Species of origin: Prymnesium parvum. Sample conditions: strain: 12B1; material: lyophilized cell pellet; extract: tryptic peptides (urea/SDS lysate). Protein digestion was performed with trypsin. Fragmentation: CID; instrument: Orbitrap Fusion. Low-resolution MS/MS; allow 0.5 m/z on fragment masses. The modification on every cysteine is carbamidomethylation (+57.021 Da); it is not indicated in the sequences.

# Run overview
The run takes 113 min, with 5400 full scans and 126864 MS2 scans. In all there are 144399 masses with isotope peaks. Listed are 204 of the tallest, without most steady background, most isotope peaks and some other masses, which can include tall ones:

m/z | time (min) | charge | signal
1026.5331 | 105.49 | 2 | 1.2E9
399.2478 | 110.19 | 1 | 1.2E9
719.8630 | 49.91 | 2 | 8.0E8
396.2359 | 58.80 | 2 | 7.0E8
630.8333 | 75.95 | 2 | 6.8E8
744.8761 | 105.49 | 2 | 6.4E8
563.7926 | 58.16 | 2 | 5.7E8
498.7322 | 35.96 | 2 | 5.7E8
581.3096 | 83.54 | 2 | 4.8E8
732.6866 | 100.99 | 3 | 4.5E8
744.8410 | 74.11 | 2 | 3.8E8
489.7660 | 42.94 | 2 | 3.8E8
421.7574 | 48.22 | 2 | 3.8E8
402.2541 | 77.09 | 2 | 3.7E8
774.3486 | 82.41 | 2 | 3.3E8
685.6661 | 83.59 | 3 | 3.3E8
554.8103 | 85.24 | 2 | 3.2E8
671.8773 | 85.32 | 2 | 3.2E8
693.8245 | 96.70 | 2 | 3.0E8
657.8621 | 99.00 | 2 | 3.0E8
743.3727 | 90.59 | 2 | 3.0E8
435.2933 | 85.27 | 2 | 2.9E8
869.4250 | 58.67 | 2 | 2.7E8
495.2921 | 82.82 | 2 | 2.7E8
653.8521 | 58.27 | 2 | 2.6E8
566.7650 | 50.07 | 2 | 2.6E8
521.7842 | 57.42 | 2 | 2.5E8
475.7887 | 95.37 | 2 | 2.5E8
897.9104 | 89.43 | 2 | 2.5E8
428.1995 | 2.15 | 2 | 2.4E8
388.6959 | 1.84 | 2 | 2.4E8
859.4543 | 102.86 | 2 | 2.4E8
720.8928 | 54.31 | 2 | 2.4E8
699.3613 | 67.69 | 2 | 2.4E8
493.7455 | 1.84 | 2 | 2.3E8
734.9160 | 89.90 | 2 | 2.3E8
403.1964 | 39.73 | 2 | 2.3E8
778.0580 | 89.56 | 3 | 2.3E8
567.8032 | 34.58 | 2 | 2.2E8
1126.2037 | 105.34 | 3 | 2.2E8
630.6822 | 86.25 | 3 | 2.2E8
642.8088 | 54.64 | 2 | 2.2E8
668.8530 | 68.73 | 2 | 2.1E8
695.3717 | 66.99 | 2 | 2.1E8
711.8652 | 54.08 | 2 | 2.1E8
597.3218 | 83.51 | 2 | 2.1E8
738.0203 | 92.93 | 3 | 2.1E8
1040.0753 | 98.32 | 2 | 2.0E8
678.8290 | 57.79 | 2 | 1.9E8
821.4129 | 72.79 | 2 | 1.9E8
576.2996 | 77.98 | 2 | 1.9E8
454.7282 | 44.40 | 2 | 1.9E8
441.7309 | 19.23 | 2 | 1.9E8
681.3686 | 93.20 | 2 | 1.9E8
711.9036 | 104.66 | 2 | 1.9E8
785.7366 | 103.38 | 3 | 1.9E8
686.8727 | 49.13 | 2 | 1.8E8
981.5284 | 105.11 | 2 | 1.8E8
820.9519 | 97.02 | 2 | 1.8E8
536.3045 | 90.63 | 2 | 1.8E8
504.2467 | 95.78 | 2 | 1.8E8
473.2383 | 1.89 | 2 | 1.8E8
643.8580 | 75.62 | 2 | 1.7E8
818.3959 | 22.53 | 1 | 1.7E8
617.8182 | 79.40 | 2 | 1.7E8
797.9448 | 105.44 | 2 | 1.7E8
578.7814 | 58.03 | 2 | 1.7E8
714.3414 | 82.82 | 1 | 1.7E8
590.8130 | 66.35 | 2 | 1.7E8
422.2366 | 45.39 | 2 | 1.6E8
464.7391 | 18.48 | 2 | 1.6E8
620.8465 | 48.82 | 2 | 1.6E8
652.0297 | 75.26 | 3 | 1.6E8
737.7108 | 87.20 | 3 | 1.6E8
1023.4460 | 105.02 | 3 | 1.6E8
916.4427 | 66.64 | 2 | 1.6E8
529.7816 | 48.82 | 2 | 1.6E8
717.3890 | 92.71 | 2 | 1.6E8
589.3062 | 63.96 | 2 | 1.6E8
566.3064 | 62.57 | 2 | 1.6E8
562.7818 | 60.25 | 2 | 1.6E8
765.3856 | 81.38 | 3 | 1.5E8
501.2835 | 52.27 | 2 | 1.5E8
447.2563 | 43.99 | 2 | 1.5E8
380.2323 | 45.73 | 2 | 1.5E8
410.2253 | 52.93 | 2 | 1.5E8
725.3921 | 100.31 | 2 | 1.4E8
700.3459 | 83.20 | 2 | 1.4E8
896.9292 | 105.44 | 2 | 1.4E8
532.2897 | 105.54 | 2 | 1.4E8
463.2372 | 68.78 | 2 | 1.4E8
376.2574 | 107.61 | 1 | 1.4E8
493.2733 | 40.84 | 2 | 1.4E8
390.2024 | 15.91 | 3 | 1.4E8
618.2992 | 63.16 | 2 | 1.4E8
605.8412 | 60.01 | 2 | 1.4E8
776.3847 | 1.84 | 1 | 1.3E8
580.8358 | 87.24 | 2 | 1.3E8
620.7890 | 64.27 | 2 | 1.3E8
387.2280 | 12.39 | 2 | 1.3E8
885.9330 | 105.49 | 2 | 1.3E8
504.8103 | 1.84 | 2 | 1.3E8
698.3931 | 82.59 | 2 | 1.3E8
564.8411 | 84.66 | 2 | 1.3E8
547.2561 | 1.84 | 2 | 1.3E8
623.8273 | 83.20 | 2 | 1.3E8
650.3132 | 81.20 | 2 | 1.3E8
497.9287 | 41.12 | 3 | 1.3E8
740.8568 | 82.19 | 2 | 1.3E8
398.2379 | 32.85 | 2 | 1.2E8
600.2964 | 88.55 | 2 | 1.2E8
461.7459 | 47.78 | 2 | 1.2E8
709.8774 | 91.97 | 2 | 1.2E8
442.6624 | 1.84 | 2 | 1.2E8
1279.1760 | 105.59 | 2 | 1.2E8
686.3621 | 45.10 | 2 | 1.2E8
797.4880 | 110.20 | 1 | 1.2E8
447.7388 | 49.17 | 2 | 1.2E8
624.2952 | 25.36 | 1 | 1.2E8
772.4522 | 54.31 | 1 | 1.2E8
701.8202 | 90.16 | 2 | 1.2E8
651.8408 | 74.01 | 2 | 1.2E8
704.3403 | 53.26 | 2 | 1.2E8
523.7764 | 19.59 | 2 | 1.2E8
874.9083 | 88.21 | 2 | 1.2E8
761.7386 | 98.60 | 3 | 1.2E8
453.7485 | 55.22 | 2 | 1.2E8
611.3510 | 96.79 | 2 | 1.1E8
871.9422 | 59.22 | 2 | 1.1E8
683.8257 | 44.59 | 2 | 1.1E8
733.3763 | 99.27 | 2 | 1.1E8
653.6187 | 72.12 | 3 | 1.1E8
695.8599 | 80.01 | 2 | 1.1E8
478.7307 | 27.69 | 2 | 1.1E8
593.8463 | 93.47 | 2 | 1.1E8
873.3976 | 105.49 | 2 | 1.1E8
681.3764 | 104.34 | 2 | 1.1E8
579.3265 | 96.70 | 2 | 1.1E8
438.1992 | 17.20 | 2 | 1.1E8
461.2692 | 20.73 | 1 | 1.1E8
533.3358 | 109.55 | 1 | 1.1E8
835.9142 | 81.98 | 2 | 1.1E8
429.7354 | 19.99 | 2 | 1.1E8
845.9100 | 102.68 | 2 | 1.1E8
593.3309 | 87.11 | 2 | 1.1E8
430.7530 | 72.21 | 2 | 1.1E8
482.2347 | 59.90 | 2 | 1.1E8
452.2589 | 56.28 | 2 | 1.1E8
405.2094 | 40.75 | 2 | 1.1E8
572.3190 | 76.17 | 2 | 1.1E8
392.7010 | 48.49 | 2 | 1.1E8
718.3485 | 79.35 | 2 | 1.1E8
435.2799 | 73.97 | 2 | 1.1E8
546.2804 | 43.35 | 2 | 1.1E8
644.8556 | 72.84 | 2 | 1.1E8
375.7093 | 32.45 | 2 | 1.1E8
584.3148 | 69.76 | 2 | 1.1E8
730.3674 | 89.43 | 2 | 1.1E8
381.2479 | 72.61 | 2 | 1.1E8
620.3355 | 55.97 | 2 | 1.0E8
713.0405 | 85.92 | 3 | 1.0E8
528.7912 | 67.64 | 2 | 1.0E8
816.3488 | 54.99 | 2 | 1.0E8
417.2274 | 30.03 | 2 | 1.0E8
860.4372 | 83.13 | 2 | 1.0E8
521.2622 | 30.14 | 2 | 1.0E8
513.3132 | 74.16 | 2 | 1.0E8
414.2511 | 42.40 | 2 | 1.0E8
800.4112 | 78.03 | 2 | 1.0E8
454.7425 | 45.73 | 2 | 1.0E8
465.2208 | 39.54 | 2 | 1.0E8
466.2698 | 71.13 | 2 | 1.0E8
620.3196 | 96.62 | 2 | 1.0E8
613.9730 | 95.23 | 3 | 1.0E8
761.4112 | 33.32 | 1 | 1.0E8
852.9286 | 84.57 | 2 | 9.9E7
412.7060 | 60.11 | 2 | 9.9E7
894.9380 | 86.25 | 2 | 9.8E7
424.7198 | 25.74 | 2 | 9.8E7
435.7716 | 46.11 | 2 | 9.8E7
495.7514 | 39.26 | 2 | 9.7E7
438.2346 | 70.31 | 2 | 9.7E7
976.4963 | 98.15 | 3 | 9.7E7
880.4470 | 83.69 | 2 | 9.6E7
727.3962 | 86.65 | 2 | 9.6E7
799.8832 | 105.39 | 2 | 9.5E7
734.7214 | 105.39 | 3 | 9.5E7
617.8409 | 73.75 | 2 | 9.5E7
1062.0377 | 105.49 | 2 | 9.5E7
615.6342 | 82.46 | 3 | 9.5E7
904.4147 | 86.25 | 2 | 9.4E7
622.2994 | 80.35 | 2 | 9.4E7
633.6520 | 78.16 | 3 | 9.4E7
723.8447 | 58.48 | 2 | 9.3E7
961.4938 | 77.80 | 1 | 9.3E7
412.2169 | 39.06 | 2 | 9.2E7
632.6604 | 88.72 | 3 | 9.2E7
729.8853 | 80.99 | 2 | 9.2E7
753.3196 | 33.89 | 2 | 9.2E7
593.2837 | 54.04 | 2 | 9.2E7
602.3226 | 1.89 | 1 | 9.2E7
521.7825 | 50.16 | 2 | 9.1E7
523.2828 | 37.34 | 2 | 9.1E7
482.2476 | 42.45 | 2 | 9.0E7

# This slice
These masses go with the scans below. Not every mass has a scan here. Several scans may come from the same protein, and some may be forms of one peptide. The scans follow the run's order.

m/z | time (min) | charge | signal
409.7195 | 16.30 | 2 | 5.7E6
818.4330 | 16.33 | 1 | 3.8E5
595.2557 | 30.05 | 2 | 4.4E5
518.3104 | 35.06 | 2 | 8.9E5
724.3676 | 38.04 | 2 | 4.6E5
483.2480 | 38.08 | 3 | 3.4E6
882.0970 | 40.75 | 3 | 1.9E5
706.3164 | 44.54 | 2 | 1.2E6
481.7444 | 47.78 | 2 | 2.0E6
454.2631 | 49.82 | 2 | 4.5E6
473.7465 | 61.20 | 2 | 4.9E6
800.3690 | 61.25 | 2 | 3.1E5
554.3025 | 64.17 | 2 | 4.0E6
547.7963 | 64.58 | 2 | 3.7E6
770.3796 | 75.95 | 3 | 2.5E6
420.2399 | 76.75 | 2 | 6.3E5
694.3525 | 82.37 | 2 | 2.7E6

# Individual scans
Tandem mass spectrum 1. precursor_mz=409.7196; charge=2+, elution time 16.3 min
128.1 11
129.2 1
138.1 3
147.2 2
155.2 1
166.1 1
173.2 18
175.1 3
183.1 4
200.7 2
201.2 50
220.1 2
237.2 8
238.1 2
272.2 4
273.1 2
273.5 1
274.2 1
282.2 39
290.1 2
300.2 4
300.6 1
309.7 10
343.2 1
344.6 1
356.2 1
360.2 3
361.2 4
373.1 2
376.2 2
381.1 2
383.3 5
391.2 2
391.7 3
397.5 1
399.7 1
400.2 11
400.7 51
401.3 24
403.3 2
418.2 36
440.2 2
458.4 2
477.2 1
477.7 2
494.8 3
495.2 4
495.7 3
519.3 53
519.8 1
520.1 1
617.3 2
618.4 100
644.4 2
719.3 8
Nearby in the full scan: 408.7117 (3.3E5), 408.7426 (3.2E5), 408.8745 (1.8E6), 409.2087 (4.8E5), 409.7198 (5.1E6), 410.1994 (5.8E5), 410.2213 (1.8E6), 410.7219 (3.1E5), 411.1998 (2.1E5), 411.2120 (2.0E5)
Marked peaks: 175.1 -> y1 +R; 361.2 -> y3 +AD; 418.2 -> y4 +G; 519.3 -> y5 +T; 618.4 -> y6 +V; 309.7 -> y6(2+); 719.3 -> y7 +T; 360.2 -> y7(2+); 201.2 -> b2 +VT; 300.2 -> b3 +V; 400.2 -> y4-H2O; 200.7 -> y4-H2O(2+); 183.1 -> b2-H2O; 282.2 -> b3-H2O; 383.3 -> b4-H2O; 173.2 -> a2; 400.7 -> p-H2O(2+)
Candidate peptides: {"VTVTGADR": 0.99}
Protein: ACT domain-containing protein (AB1Y20_002612, A0AB34J9J7)

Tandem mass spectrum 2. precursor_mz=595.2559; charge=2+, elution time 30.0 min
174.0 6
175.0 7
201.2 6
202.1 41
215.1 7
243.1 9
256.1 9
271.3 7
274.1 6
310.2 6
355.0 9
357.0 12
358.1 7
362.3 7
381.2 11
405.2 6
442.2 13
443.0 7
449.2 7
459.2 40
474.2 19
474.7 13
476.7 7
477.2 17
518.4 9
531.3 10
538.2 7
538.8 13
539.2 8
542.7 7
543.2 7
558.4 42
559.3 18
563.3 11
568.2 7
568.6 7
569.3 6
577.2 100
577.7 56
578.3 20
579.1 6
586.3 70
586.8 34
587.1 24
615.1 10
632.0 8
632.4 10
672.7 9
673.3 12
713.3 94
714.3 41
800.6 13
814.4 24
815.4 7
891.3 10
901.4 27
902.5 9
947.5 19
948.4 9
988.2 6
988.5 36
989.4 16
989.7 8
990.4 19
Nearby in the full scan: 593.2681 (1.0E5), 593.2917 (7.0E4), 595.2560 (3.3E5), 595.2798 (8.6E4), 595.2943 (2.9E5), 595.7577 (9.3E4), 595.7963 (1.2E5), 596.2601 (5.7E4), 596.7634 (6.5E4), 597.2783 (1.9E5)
Marked peaks: 175.0 -> y1 +R; 713.3 -> y5; 814.4 -> y6 +T; 901.4 -> y7 +S; 988.5 -> y8 +S; 538.2 -> y9(2+) +S; 202.1 -> b2 +NS; 477.2 -> b5 +SST; 271.3 -> b3-H2O; 459.2 -> b5-H2O; 174.0 -> a2; 449.2 -> a5; 586.3 -> p-H2O(2+); 714.3 -> y5 13C; 815.4 -> y6 13C; 902.5 -> y7 13C; 989.4 -> y8 13C
Candidate peptides: {"NSSSTPYYDR": 0.99}
Protein: RRM domain-containing protein (AB1Y20_002737, A0AB34J8T5)

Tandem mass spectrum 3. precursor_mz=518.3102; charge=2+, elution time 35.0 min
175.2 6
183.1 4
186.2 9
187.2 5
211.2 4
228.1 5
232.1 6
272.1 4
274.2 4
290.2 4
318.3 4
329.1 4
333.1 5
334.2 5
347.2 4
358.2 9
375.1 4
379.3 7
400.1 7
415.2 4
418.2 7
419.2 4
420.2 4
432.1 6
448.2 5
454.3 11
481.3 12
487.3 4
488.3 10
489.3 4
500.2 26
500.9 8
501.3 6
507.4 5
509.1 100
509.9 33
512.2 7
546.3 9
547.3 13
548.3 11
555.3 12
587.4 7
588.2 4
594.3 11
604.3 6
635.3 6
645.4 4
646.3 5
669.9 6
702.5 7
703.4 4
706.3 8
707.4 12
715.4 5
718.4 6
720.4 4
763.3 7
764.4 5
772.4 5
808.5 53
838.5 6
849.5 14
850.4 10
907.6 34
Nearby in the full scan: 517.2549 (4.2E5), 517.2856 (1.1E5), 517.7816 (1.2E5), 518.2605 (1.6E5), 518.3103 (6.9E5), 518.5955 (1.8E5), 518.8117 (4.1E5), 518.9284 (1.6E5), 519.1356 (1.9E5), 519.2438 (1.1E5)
Marked peaks: 318.3 -> y3 +GNK; 481.3 -> y4 +Y; 594.3 -> y5 +I; 707.4 -> y6 +L; 808.5 -> y7 +T; 907.6 -> y8 +V; 454.3 -> y8(2+); 228.1 -> b2 +KV; 329.1 -> b3 +T; 555.3 -> b5 +LI; 718.4 -> b6 +Y; 211.2 -> b2-NH3; 509.1 -> p-H2O(2+)
Candidate peptides: {"KVTLIYGNK": 0.99}
Protein: NADH-cytochrome b5 reductase (AB1Y20_009345, A0AB34K1W3)

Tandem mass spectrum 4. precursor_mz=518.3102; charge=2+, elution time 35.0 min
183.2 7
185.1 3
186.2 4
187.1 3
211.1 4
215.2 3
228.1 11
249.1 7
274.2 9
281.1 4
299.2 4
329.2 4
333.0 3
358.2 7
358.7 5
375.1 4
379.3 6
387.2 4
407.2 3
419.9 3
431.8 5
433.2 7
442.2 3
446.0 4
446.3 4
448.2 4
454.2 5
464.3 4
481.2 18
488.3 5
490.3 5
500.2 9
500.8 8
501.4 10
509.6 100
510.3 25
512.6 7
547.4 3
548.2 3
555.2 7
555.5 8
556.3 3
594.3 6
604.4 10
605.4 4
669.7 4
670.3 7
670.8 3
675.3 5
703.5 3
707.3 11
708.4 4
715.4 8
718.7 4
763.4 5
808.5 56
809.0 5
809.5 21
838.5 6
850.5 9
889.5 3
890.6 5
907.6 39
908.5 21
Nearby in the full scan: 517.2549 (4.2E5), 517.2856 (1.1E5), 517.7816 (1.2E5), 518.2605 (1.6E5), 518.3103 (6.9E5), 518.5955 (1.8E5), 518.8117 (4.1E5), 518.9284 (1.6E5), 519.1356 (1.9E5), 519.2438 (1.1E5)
The same precursor as scan 3 and at about the same time. Shared peaks include that scan's b2, b3, b5, y4, y5, y6, y7 and y8.
Marked peaks: 481.2 -> y4; 594.3 -> y5 +I; 707.3 -> y6 +L; 808.5 -> y7 +T; 907.6 -> y8 +V; 228.1 -> b2 +KV; 329.2 -> b3 +T; 555.5 -> b5 +LI; 464.3 -> y4-NH3; 890.6 -> y8-NH3; 211.1 -> b2-NH3; 509.6 -> p-H2O(2+); 708.4 -> y6 13C; 908.5 -> y8 13C
Candidate peptides: {"KVTLIYGNK": 0.99}
Protein: NADH-cytochrome b5 reductase (AB1Y20_009345, A0AB34K1W3)

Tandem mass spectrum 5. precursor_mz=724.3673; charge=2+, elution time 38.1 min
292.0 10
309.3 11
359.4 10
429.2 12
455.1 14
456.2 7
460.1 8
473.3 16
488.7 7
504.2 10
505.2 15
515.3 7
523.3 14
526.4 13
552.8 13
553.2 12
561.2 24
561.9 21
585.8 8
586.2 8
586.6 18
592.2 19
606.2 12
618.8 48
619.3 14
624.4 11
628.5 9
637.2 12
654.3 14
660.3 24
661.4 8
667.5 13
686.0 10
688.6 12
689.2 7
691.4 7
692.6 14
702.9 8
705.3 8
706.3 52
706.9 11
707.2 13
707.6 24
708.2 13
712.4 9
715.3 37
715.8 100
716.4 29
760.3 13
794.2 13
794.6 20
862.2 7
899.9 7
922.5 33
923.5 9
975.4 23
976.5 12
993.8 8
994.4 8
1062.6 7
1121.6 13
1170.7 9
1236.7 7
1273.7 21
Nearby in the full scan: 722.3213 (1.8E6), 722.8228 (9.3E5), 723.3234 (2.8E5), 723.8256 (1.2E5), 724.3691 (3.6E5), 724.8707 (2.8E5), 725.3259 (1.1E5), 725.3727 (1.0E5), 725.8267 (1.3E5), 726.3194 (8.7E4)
Marked peaks: 359.4 -> y3 +AIR; 473.3 -> y4 +N; 586.6 -> y5 +L; 794.6 -> y7 +AH; 922.5 -> y8 +Q; 993.8 -> y9 +A; 1121.6 -> y10 +Q; 561.2 -> y10(2+); 1236.7 -> y11 +D; 618.8 -> y11(2+); 667.5 -> y12(2+) +P; 455.1 -> b4; 526.4 -> b5 +A; 654.3 -> b6 +Q; 862.2 -> b8 +AH; 975.4 -> b9 +L; 1273.7 -> b12 +NAI; 706.3 -> y6-NH3; 637.2 -> b6-NH3; 715.8 -> p-H2O(2+); 923.5 -> y8 13C; 976.5 -> b9 13C
Candidate peptides: {"NPDQAQAHLNAIR": 0.99}
Protein: Protein-tyrosine-phosphatase (AB1Y20_000411, A0AB34KAD0)

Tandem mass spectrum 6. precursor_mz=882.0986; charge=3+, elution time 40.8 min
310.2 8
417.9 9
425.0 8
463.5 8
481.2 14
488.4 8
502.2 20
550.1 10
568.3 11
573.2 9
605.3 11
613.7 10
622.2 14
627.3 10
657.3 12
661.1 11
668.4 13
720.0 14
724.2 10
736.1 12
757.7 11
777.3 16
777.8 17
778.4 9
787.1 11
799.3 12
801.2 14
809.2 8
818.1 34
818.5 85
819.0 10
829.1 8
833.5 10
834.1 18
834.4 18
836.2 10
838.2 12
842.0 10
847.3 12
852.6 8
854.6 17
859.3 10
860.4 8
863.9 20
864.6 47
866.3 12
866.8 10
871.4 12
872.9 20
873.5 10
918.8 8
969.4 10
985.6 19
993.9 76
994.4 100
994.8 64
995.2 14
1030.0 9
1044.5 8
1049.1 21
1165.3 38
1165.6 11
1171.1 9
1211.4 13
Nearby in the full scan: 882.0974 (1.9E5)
Marked peaks: no ion series assigned
Candidate peptides: none found

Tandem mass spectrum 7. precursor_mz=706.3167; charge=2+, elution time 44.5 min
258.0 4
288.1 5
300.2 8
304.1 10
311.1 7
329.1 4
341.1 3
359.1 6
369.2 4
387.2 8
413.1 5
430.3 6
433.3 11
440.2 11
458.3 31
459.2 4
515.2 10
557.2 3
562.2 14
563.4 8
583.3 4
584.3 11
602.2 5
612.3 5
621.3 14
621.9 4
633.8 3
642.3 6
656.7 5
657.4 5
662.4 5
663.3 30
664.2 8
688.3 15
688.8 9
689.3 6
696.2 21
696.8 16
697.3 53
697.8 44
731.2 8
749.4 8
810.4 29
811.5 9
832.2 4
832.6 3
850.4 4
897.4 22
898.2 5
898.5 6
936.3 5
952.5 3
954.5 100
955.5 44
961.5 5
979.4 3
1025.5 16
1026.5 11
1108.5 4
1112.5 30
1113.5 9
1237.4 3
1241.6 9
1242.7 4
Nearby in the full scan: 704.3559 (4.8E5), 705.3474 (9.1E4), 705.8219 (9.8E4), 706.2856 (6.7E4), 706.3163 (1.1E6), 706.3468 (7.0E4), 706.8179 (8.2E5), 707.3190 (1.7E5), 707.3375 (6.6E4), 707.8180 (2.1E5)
Marked peaks: 304.1 -> y2 +ER; 433.3 -> y3 +E; 562.2 -> y4 +E; 663.3 -> y5 +T; 810.4 -> y6 +F; 897.4 -> y7 +S; 954.5 -> y8 +G; 1025.5 -> y9 +A; 1112.5 -> y10 +S; 1241.6 -> y11 +E; 621.3 -> y11(2+); 656.7 -> y12(2+) +A; 300.2 -> b3 +VAE; 387.2 -> b4 +S; 458.3 -> b5 +A; 515.2 -> b6 +G; 602.2 -> b7 +S; 749.4 -> b8 +F; 850.4 -> b9 +T; 979.4 -> b10 +E; 1108.5 -> b11 +E; 1237.4 -> b12 +E; 369.2 -> b4-H2O; 440.2 -> b5-H2O; 584.3 -> b7-H2O; 961.5 -> b10-H2O; 430.3 -> a5; 697.3 -> p-H2O(2+); 459.2 -> b5 13C; 664.2 -> y5 13C; 811.5 -> y6 13C; 955.5 -> y8 13C; 1026.5 -> y9 13C; 1113.5 -> y10 13C; 1242.7 -> y11 13C
Candidate peptides: {"VAESAGSFTEEER": 0.99}
Protein: p-aminobenzoic acid synthase (AB1Y20_006223, A0AB34J4L0)

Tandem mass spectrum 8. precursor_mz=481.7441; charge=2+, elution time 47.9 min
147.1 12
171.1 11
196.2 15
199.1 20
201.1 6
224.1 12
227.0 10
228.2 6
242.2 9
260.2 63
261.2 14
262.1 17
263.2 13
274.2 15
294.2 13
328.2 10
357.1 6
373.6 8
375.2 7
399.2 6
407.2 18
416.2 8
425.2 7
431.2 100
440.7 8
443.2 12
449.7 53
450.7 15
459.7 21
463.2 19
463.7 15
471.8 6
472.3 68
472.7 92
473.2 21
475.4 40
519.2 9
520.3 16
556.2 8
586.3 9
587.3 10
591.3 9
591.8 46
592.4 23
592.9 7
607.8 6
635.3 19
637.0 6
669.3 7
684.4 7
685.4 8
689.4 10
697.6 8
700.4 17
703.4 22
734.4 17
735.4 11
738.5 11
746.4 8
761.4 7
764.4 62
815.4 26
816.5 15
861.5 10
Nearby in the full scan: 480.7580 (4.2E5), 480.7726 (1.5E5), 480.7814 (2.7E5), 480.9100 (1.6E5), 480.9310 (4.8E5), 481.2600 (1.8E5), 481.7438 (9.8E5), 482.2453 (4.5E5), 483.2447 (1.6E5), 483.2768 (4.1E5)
Marked peaks: 147.1 -> y1 +K; 294.2 -> y2 +M(+15.99); 407.2 -> y3 +L; 520.3 -> y4 +I; 635.3 -> y5 +D; 764.4 -> y6 +E; 861.5 -> y7 +P; 431.2 -> y7(2+); 199.1 -> b2 +TP; 328.2 -> b3 +E; 443.2 -> b4 +D; 669.3 -> b6 +IL; 746.4 -> y6-H2O; 425.2 -> b4-H2O; 171.1 -> a2; 472.7 -> p-H2O(2+)
Candidate peptides: {"TPEDILM(+15.99)K": 0.99}
Protein: NADH-cytochrome b5 reductase (AB1Y20_009345, A0AB34K1W3)

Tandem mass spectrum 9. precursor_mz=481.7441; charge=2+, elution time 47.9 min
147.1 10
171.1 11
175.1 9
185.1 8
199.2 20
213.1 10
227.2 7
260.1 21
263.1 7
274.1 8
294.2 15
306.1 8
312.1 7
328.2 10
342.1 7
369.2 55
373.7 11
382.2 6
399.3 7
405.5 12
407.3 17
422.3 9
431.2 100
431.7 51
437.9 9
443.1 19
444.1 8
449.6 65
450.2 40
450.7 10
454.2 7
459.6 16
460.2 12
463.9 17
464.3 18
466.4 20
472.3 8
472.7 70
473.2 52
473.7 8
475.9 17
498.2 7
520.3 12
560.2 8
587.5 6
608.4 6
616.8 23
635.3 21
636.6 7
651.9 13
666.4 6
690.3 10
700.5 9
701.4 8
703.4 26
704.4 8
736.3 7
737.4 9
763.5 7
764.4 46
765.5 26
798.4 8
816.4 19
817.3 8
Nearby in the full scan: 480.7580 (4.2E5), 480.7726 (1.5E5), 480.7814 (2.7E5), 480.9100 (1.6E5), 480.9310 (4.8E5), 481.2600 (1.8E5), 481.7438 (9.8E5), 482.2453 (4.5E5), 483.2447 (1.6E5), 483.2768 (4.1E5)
The same precursor as scan 8 and at about the same time. Shared peaks include that scan's b4, y1, y2, y3, y4, y5, y6 and y7(2+).
Marked peaks: 147.1 -> y1 +K; 294.2 -> y2 +M(+15.99); 407.3 -> y3 +L; 520.3 -> y4 +I; 635.3 -> y5 +D; 764.4 -> y6 +E; 431.2 -> y7(2+) +P; 199.2 -> b2 +TP; 328.2 -> b3 +E; 443.1 -> b4 +D; 816.4 -> b7 +ILM(+15.99); 798.4 -> b7-H2O; 171.1 -> a2; 472.7 -> p-H2O(2+); 765.5 -> y6 13C; 817.3 -> b7 13C
Candidate peptides: {"TPEDILM(+15.99)K": 0.99}
Protein: NADH-cytochrome b5 reductase (AB1Y20_009345, A0AB34K1W3)

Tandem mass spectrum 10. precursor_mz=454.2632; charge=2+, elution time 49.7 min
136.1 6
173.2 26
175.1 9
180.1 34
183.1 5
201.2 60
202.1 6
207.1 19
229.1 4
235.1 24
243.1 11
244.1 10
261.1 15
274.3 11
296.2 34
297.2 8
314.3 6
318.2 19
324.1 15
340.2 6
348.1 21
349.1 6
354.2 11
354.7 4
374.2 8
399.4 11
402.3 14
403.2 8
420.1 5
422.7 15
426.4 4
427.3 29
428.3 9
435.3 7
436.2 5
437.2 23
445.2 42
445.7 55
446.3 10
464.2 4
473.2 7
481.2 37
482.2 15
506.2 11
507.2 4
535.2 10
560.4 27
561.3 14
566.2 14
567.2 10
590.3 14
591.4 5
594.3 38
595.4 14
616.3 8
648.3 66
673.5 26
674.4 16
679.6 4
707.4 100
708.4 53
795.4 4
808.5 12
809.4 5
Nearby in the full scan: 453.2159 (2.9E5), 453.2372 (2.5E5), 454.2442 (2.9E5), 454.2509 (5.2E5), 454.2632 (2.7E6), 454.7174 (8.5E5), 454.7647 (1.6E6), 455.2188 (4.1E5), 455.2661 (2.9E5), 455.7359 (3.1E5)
Against scan 3, the neutral mass is about 128.09 Da lighter. Recurring here: scan 3's y3, y4, y5, y6 and y7. Moved by the same mass: scan 3's b3 to 201.2 (b2 here), b5 to 427.3 (b4 here), b6 to 590.3 (b5 here).
Marked peaks: 261.1 -> y2 +NK; 318.2 -> y3 +G; 481.2 -> y4 +Y; 594.3 -> y5 +I; 707.4 -> y6 +L; 354.2 -> y6(2+); 808.5 -> y7 +T; 201.2 -> b2 +VT; 314.3 -> b3 +L; 427.3 -> b4 +I; 590.3 -> b5 +Y; 243.1 -> y2-H2O; 464.2 -> y4-NH3; 183.1 -> b2-H2O; 296.2 -> b3-H2O; 173.2 -> a2; 445.7 -> p-H2O(2+); 136.1 -> imm(Y); 428.3 -> b4 13C; 482.2 -> y4 13C; 591.4 -> b5 13C; 595.4 -> y5 13C; 708.4 -> y6 13C; 809.4 -> y7 13C
Candidate peptides: {"VTLIYGNK": 0.99}
Protein: NADH-cytochrome b5 reductase (AB1Y20_009345, A0AB34K1W3)

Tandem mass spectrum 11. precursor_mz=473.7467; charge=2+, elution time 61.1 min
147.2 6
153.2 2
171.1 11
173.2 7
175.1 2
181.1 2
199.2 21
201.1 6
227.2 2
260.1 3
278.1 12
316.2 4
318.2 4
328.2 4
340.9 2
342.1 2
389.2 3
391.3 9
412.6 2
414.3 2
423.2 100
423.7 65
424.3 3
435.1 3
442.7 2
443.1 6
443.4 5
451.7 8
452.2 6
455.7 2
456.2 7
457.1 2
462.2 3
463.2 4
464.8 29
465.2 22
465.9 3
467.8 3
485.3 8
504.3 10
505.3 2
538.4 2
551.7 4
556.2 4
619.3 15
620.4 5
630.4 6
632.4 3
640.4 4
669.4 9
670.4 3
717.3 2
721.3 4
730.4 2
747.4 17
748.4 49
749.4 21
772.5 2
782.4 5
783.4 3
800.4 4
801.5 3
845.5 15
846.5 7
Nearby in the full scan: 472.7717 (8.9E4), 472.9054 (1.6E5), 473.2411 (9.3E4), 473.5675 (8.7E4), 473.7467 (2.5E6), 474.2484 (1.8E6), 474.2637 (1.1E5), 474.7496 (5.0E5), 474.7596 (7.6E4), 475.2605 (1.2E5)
Against scan 8, this peptide measures about 15.99 Da lighter. The peaks in common include that scan's b2, b3, b6 and y1. Moved by the same mass: that scan's y2 to 278.1, y3 to 391.3, y4 to 504.3, y5 to 619.3, y6 to 748.4.
Marked peaks: 147.2 -> y1 +K; 278.1 -> y2 +M; 391.3 -> y3 +L; 504.3 -> y4 +I; 619.3 -> y5 +D; 748.4 -> y6 +E; 845.5 -> y7 +P; 423.2 -> y7(2+); 199.2 -> b2 +TP; 328.2 -> b3 +E; 556.2 -> b5 +DI; 669.4 -> b6 +L; 800.4 -> b7 +M; 260.1 -> y2-H2O; 730.4 -> y6-H2O; 181.1 -> b2-H2O; 782.4 -> b7-H2O; 171.1 -> a2; 464.8 -> p-H2O(2+); 505.3 -> y4 13C; 620.4 -> y5 13C; 670.4 -> b6 13C; 749.4 -> y6 13C; 783.4 -> b7-H2O 13C; 846.5 -> y7 13C
Candidate peptides: {"TPEDILMK": 0.99}
Protein: NADH-cytochrome b5 reductase (AB1Y20_009345, A0AB34K1W3)

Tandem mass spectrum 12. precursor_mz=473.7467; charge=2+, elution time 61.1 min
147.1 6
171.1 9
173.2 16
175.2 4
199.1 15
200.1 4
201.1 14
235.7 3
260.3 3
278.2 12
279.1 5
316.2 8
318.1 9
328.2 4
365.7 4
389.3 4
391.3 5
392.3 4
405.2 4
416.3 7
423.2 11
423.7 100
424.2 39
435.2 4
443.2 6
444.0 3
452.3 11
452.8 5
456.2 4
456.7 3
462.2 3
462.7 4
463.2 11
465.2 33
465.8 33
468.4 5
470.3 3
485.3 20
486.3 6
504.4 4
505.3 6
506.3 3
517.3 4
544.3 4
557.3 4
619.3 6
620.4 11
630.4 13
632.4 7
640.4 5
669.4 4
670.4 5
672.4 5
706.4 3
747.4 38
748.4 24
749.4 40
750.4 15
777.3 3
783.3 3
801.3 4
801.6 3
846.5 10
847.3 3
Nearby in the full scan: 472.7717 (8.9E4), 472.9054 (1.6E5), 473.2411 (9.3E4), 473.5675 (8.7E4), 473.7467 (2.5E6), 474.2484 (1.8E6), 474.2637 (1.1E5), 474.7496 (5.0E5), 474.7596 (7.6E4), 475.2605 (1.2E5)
Same precursor as scan 11 and at about the same time. Shared peaks include scan 11's b3, b6, y1, y2, y3, y4, y5 and y7(2+).
Marked peaks: 147.1 -> y1 +K; 278.2 -> y2 +M; 391.3 -> y3 +L; 504.4 -> y4 +I; 619.3 -> y5 +D; 423.2 -> y7(2+) +PE; 199.1 -> b2 +TP; 328.2 -> b3 +E; 443.2 -> b4 +D; 669.4 -> b6 +IL; 260.3 -> y2-H2O; 171.1 -> a2; 465.2 -> p-H2O(2+)
Candidate peptides: {"TPEDILMK": 0.99}
Protein: NADH-cytochrome b5 reductase (AB1Y20_009345, A0AB34K1W3)

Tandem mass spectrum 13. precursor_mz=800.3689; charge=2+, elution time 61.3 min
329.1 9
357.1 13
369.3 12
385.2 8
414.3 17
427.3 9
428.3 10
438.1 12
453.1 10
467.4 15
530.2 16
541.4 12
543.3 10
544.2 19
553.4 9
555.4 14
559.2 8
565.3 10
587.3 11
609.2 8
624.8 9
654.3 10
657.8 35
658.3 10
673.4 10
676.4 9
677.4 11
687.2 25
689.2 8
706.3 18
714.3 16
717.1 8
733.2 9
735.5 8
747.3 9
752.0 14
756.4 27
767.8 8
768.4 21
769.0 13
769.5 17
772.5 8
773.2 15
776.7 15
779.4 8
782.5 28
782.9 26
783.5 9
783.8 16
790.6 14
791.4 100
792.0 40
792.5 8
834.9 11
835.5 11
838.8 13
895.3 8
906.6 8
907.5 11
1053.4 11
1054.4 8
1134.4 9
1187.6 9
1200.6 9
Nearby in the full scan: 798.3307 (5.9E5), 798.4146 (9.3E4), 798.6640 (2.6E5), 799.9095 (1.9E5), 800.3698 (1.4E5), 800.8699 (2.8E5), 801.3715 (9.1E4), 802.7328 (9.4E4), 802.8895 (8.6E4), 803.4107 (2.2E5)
Marked peaks: 357.1 -> y3 +PLK; 414.3 -> y4 +G; 543.3 -> y5 +E; 706.3 -> y6 +Y; 835.5 -> y7 +E; 1053.4 -> y9 +M(+15.99)A; 1200.6 -> y10 +M(+15.99); 657.8 -> y11(2+) +N; 714.3 -> y12(2+) +I; 689.2 -> y6-NH3; 530.2 -> b5-NH3; 791.4 -> p-H2O(2+); 1054.4 -> y9 13C
Candidate peptides: {"ATINM(+15.99)M(+15.99)AEYEGPLK": 0.99}
Protein: Protein-tyrosine-phosphatase (AB1Y20_000411, A0AB34KAD0)

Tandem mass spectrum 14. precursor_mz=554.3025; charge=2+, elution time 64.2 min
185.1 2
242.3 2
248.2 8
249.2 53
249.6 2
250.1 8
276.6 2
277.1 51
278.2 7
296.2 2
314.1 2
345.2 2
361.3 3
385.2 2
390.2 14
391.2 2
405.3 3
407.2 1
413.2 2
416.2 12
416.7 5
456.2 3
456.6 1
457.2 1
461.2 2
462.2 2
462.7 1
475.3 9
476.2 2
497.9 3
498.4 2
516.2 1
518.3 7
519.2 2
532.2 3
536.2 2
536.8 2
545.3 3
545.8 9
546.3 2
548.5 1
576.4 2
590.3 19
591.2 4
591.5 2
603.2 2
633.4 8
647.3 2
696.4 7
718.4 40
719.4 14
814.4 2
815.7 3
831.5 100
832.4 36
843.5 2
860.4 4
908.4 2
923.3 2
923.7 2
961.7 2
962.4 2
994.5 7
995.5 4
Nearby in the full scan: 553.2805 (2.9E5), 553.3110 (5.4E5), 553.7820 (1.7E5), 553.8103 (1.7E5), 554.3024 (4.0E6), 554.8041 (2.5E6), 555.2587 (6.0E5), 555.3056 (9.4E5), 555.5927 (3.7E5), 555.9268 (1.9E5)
Marked peaks: 248.2 -> y2 +TK; 361.3 -> y3 +L; 475.3 -> y4 +N; 590.3 -> y5 +D; 718.4 -> y6 +Q; 831.5 -> y7 +L; 416.2 -> y7(2+); 994.5 -> y8 +Y; 497.9 -> y8(2+); 277.1 -> b2 +LY; 390.2 -> b3 +L; 518.3 -> b4 +Q; 633.4 -> b5 +D; 860.4 -> b7 +NL; 249.2 -> a2; 545.3 -> p-H2O(2+); 391.2 -> b3 13C; 476.2 -> y4 13C; 519.2 -> b4 13C; 591.2 -> y5 13C; 719.4 -> y6 13C; 832.4 -> y7 13C; 995.5 -> y8 13C
Candidate peptides: {"LYLQDNLTK": 0.99}
Protein: Protein-tyrosine-phosphatase (AB1Y20_000411, A0AB34KAD0)

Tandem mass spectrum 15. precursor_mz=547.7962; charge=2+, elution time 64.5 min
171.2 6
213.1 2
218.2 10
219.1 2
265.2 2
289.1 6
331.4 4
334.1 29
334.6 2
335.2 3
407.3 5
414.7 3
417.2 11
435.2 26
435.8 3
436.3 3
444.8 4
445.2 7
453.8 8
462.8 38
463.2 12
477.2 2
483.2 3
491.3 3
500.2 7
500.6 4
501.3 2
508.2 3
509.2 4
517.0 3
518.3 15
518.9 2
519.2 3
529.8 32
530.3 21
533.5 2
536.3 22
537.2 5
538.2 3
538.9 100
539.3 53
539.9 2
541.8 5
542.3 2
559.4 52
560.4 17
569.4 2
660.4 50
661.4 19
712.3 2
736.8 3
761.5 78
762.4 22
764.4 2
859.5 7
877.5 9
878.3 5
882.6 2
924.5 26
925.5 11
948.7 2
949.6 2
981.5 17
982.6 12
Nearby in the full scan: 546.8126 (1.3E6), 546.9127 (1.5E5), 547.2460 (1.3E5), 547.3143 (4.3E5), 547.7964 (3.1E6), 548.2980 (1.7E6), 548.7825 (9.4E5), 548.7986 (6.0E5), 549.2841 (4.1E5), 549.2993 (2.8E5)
Marked peaks: 218.2 -> y2 +AK; 331.4 -> y3 +I; 559.4 -> y5 +PM; 660.4 -> y6 +T; 761.5 -> y7 +T; 924.5 -> y8 +Y; 462.8 -> y8(2+); 981.5 -> y9 +G; 491.3 -> y9(2+); 171.2 -> b2 +LG; 334.1 -> b3 +Y; 435.2 -> b4 +T; 536.3 -> b5 +T; 764.4 -> b7 +PM; 877.5 -> b8 +I; 445.2 -> y4-NH3; 542.3 -> y5-NH3; 453.8 -> y8-H2O(2+); 417.2 -> b4-H2O; 518.3 -> b5-H2O; 859.5 -> b8-H2O; 407.3 -> a4; 538.9 -> p-H2O(2+); 537.2 -> b5 13C; 560.4 -> y5 13C; 661.4 -> y6 13C; 762.4 -> y7 13C; 878.3 -> b8 13C; 925.5 -> y8 13C; 982.6 -> y9 13C
Candidate peptides: {"LGYTTPMIAK": 0.99}
Protein: NADH-cytochrome b5 reductase (AB1Y20_009345, A0AB34K1W3)

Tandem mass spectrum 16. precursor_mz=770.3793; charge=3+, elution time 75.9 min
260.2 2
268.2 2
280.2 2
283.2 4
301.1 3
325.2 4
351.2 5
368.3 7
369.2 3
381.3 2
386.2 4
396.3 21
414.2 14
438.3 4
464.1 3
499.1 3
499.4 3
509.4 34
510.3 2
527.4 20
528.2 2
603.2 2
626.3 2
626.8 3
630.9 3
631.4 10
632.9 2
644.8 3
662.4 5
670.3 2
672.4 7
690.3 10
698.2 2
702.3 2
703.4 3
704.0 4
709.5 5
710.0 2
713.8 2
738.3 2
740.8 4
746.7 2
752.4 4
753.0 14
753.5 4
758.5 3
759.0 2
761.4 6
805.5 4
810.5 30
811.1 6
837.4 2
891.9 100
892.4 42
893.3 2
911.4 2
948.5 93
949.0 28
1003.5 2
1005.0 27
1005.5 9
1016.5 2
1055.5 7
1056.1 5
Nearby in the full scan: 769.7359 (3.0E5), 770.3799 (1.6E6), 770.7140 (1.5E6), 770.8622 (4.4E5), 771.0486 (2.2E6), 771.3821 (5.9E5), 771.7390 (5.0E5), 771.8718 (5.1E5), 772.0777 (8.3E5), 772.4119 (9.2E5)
Marked peaks: 260.2 -> y2 +LK; 1005.5 -> y8; 644.8 -> y11(2+) +PVS; 709.5 -> y12(2+) +E; 753.0 -> y13(2+) +S; 810.5 -> y14(2+) +D; 891.9 -> y15(2+) +Y; 948.5 -> y16(2+) +L; 1005.0 -> y17(2+) +L; 1055.5 -> y18(2+) +T; 301.1 -> b4; 414.2 -> b5 +L; 527.4 -> b6 +L; 690.3 -> b7 +Y; 805.5 -> b8 +D; 892.4 -> b9 +S; 283.2 -> b4-H2O; 396.3 -> b5-H2O; 509.4 -> b6-H2O; 672.4 -> b7-H2O; 1003.5 -> b10-H2O; 386.2 -> a5; 510.3 -> b6-H2O 13C; 528.2 -> b6 13C; 893.3 -> b9 13C
Candidate peptides: {"AGATLLYDSEPVSEEKETELK": 0.99}
Protein: p-aminobenzoic acid synthase (AB1Y20_006223, A0AB34J4L0)

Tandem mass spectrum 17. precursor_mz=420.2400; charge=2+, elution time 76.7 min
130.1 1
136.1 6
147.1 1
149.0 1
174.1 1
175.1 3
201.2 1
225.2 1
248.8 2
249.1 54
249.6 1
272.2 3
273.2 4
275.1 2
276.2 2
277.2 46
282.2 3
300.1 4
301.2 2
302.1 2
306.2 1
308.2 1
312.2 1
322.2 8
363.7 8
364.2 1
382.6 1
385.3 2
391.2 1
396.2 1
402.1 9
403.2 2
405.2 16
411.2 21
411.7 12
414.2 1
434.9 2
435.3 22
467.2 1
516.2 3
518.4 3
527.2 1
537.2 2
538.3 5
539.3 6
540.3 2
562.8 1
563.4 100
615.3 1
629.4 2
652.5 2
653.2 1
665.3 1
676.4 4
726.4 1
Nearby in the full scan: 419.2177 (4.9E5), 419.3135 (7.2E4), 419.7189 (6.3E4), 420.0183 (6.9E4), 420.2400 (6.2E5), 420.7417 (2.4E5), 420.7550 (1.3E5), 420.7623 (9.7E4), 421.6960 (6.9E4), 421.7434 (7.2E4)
Marked peaks: 175.1 -> y1 +R; 322.2 -> y2 +F; 435.3 -> y3 +L; 563.4 -> y5 +GA; 282.2 -> y5(2+); 676.4 -> y6 +L; 277.2 -> b2 +YL; 405.2 -> b4 +GA; 518.4 -> b5 +L; 249.1 -> a2; 411.2 -> p-H2O(2+)
Candidate peptides: {"YLGALFR": 0.95}
Protein: Uncharacterized protein (AB1Y20_016315, A0AB34IFM8)

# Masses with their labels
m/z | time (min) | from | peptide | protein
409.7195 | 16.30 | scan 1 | VTVTGADR | ACT domain-containing protein (A0AB34J9J7)
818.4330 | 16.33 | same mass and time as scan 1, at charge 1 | VTVTGADR | ACT domain-containing protein (A0AB34J9J7)
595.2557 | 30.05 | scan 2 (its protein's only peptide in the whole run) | NSSSTPYYDR | RRM domain-containing protein (A0AB34J8T5) (rests on one peptide)
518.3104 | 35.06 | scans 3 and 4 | KVTLIYGNK | NADH-cytochrome b5 reductase (A0AB34K1W3)
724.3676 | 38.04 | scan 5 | NPDQAQAHLNAIR | Protein-tyrosine-phosphatase (A0AB34KAD0)
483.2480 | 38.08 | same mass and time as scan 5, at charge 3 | NPDQAQAHLNAIR | Protein-tyrosine-phosphatase (A0AB34KAD0)
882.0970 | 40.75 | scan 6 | no label | -
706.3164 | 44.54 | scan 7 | VAESAGSFTEEER | p-aminobenzoic acid synthase (A0AB34J4L0)
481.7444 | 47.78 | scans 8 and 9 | TPEDILM(+15.99)K | NADH-cytochrome b5 reductase (A0AB34K1W3)
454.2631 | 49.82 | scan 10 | VTLIYGNK | NADH-cytochrome b5 reductase (A0AB34K1W3)
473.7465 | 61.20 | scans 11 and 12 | TPEDILMK | NADH-cytochrome b5 reductase (A0AB34K1W3)
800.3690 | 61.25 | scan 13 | ATINM(+15.99)M(+15.99)AEYEGPLK | Protein-tyrosine-phosphatase (A0AB34KAD0)
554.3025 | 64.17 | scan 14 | LYLQDNLTK | Protein-tyrosine-phosphatase (A0AB34KAD0)
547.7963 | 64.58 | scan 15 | LGYTTPMIAK | NADH-cytochrome b5 reductase (A0AB34K1W3)
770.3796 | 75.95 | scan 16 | AGATLLYDSEPVSEEKETELK | p-aminobenzoic acid synthase (A0AB34J4L0)
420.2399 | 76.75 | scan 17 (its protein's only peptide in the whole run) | YLGALFR | Uncharacterized protein (A0AB34IFM8) (rests on one peptide)
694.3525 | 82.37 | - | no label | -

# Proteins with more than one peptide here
- Scans 3, 4, 8, 9, 10, 11, 12 and 15: 4 peptides of NADH-cytochrome b5 reductase (AB1Y20_009345, A0AB34K1W3). These scans cover residues 165-181 and 274-283 of its 284 residues.
- Scans 5, 13 and 14: 3 peptides of Protein-tyrosine-phosphatase (AB1Y20_000411, A0AB34KAD0). These scans cover residues 102-115, 187-199 and 205-213 of its 228 residues.
- Scans 7 and 16: 2 peptides of p-aminobenzoic acid synthase (AB1Y20_006223, A0AB34J4L0). These scans cover residues 152-164 and 517-537 of its 759 residues.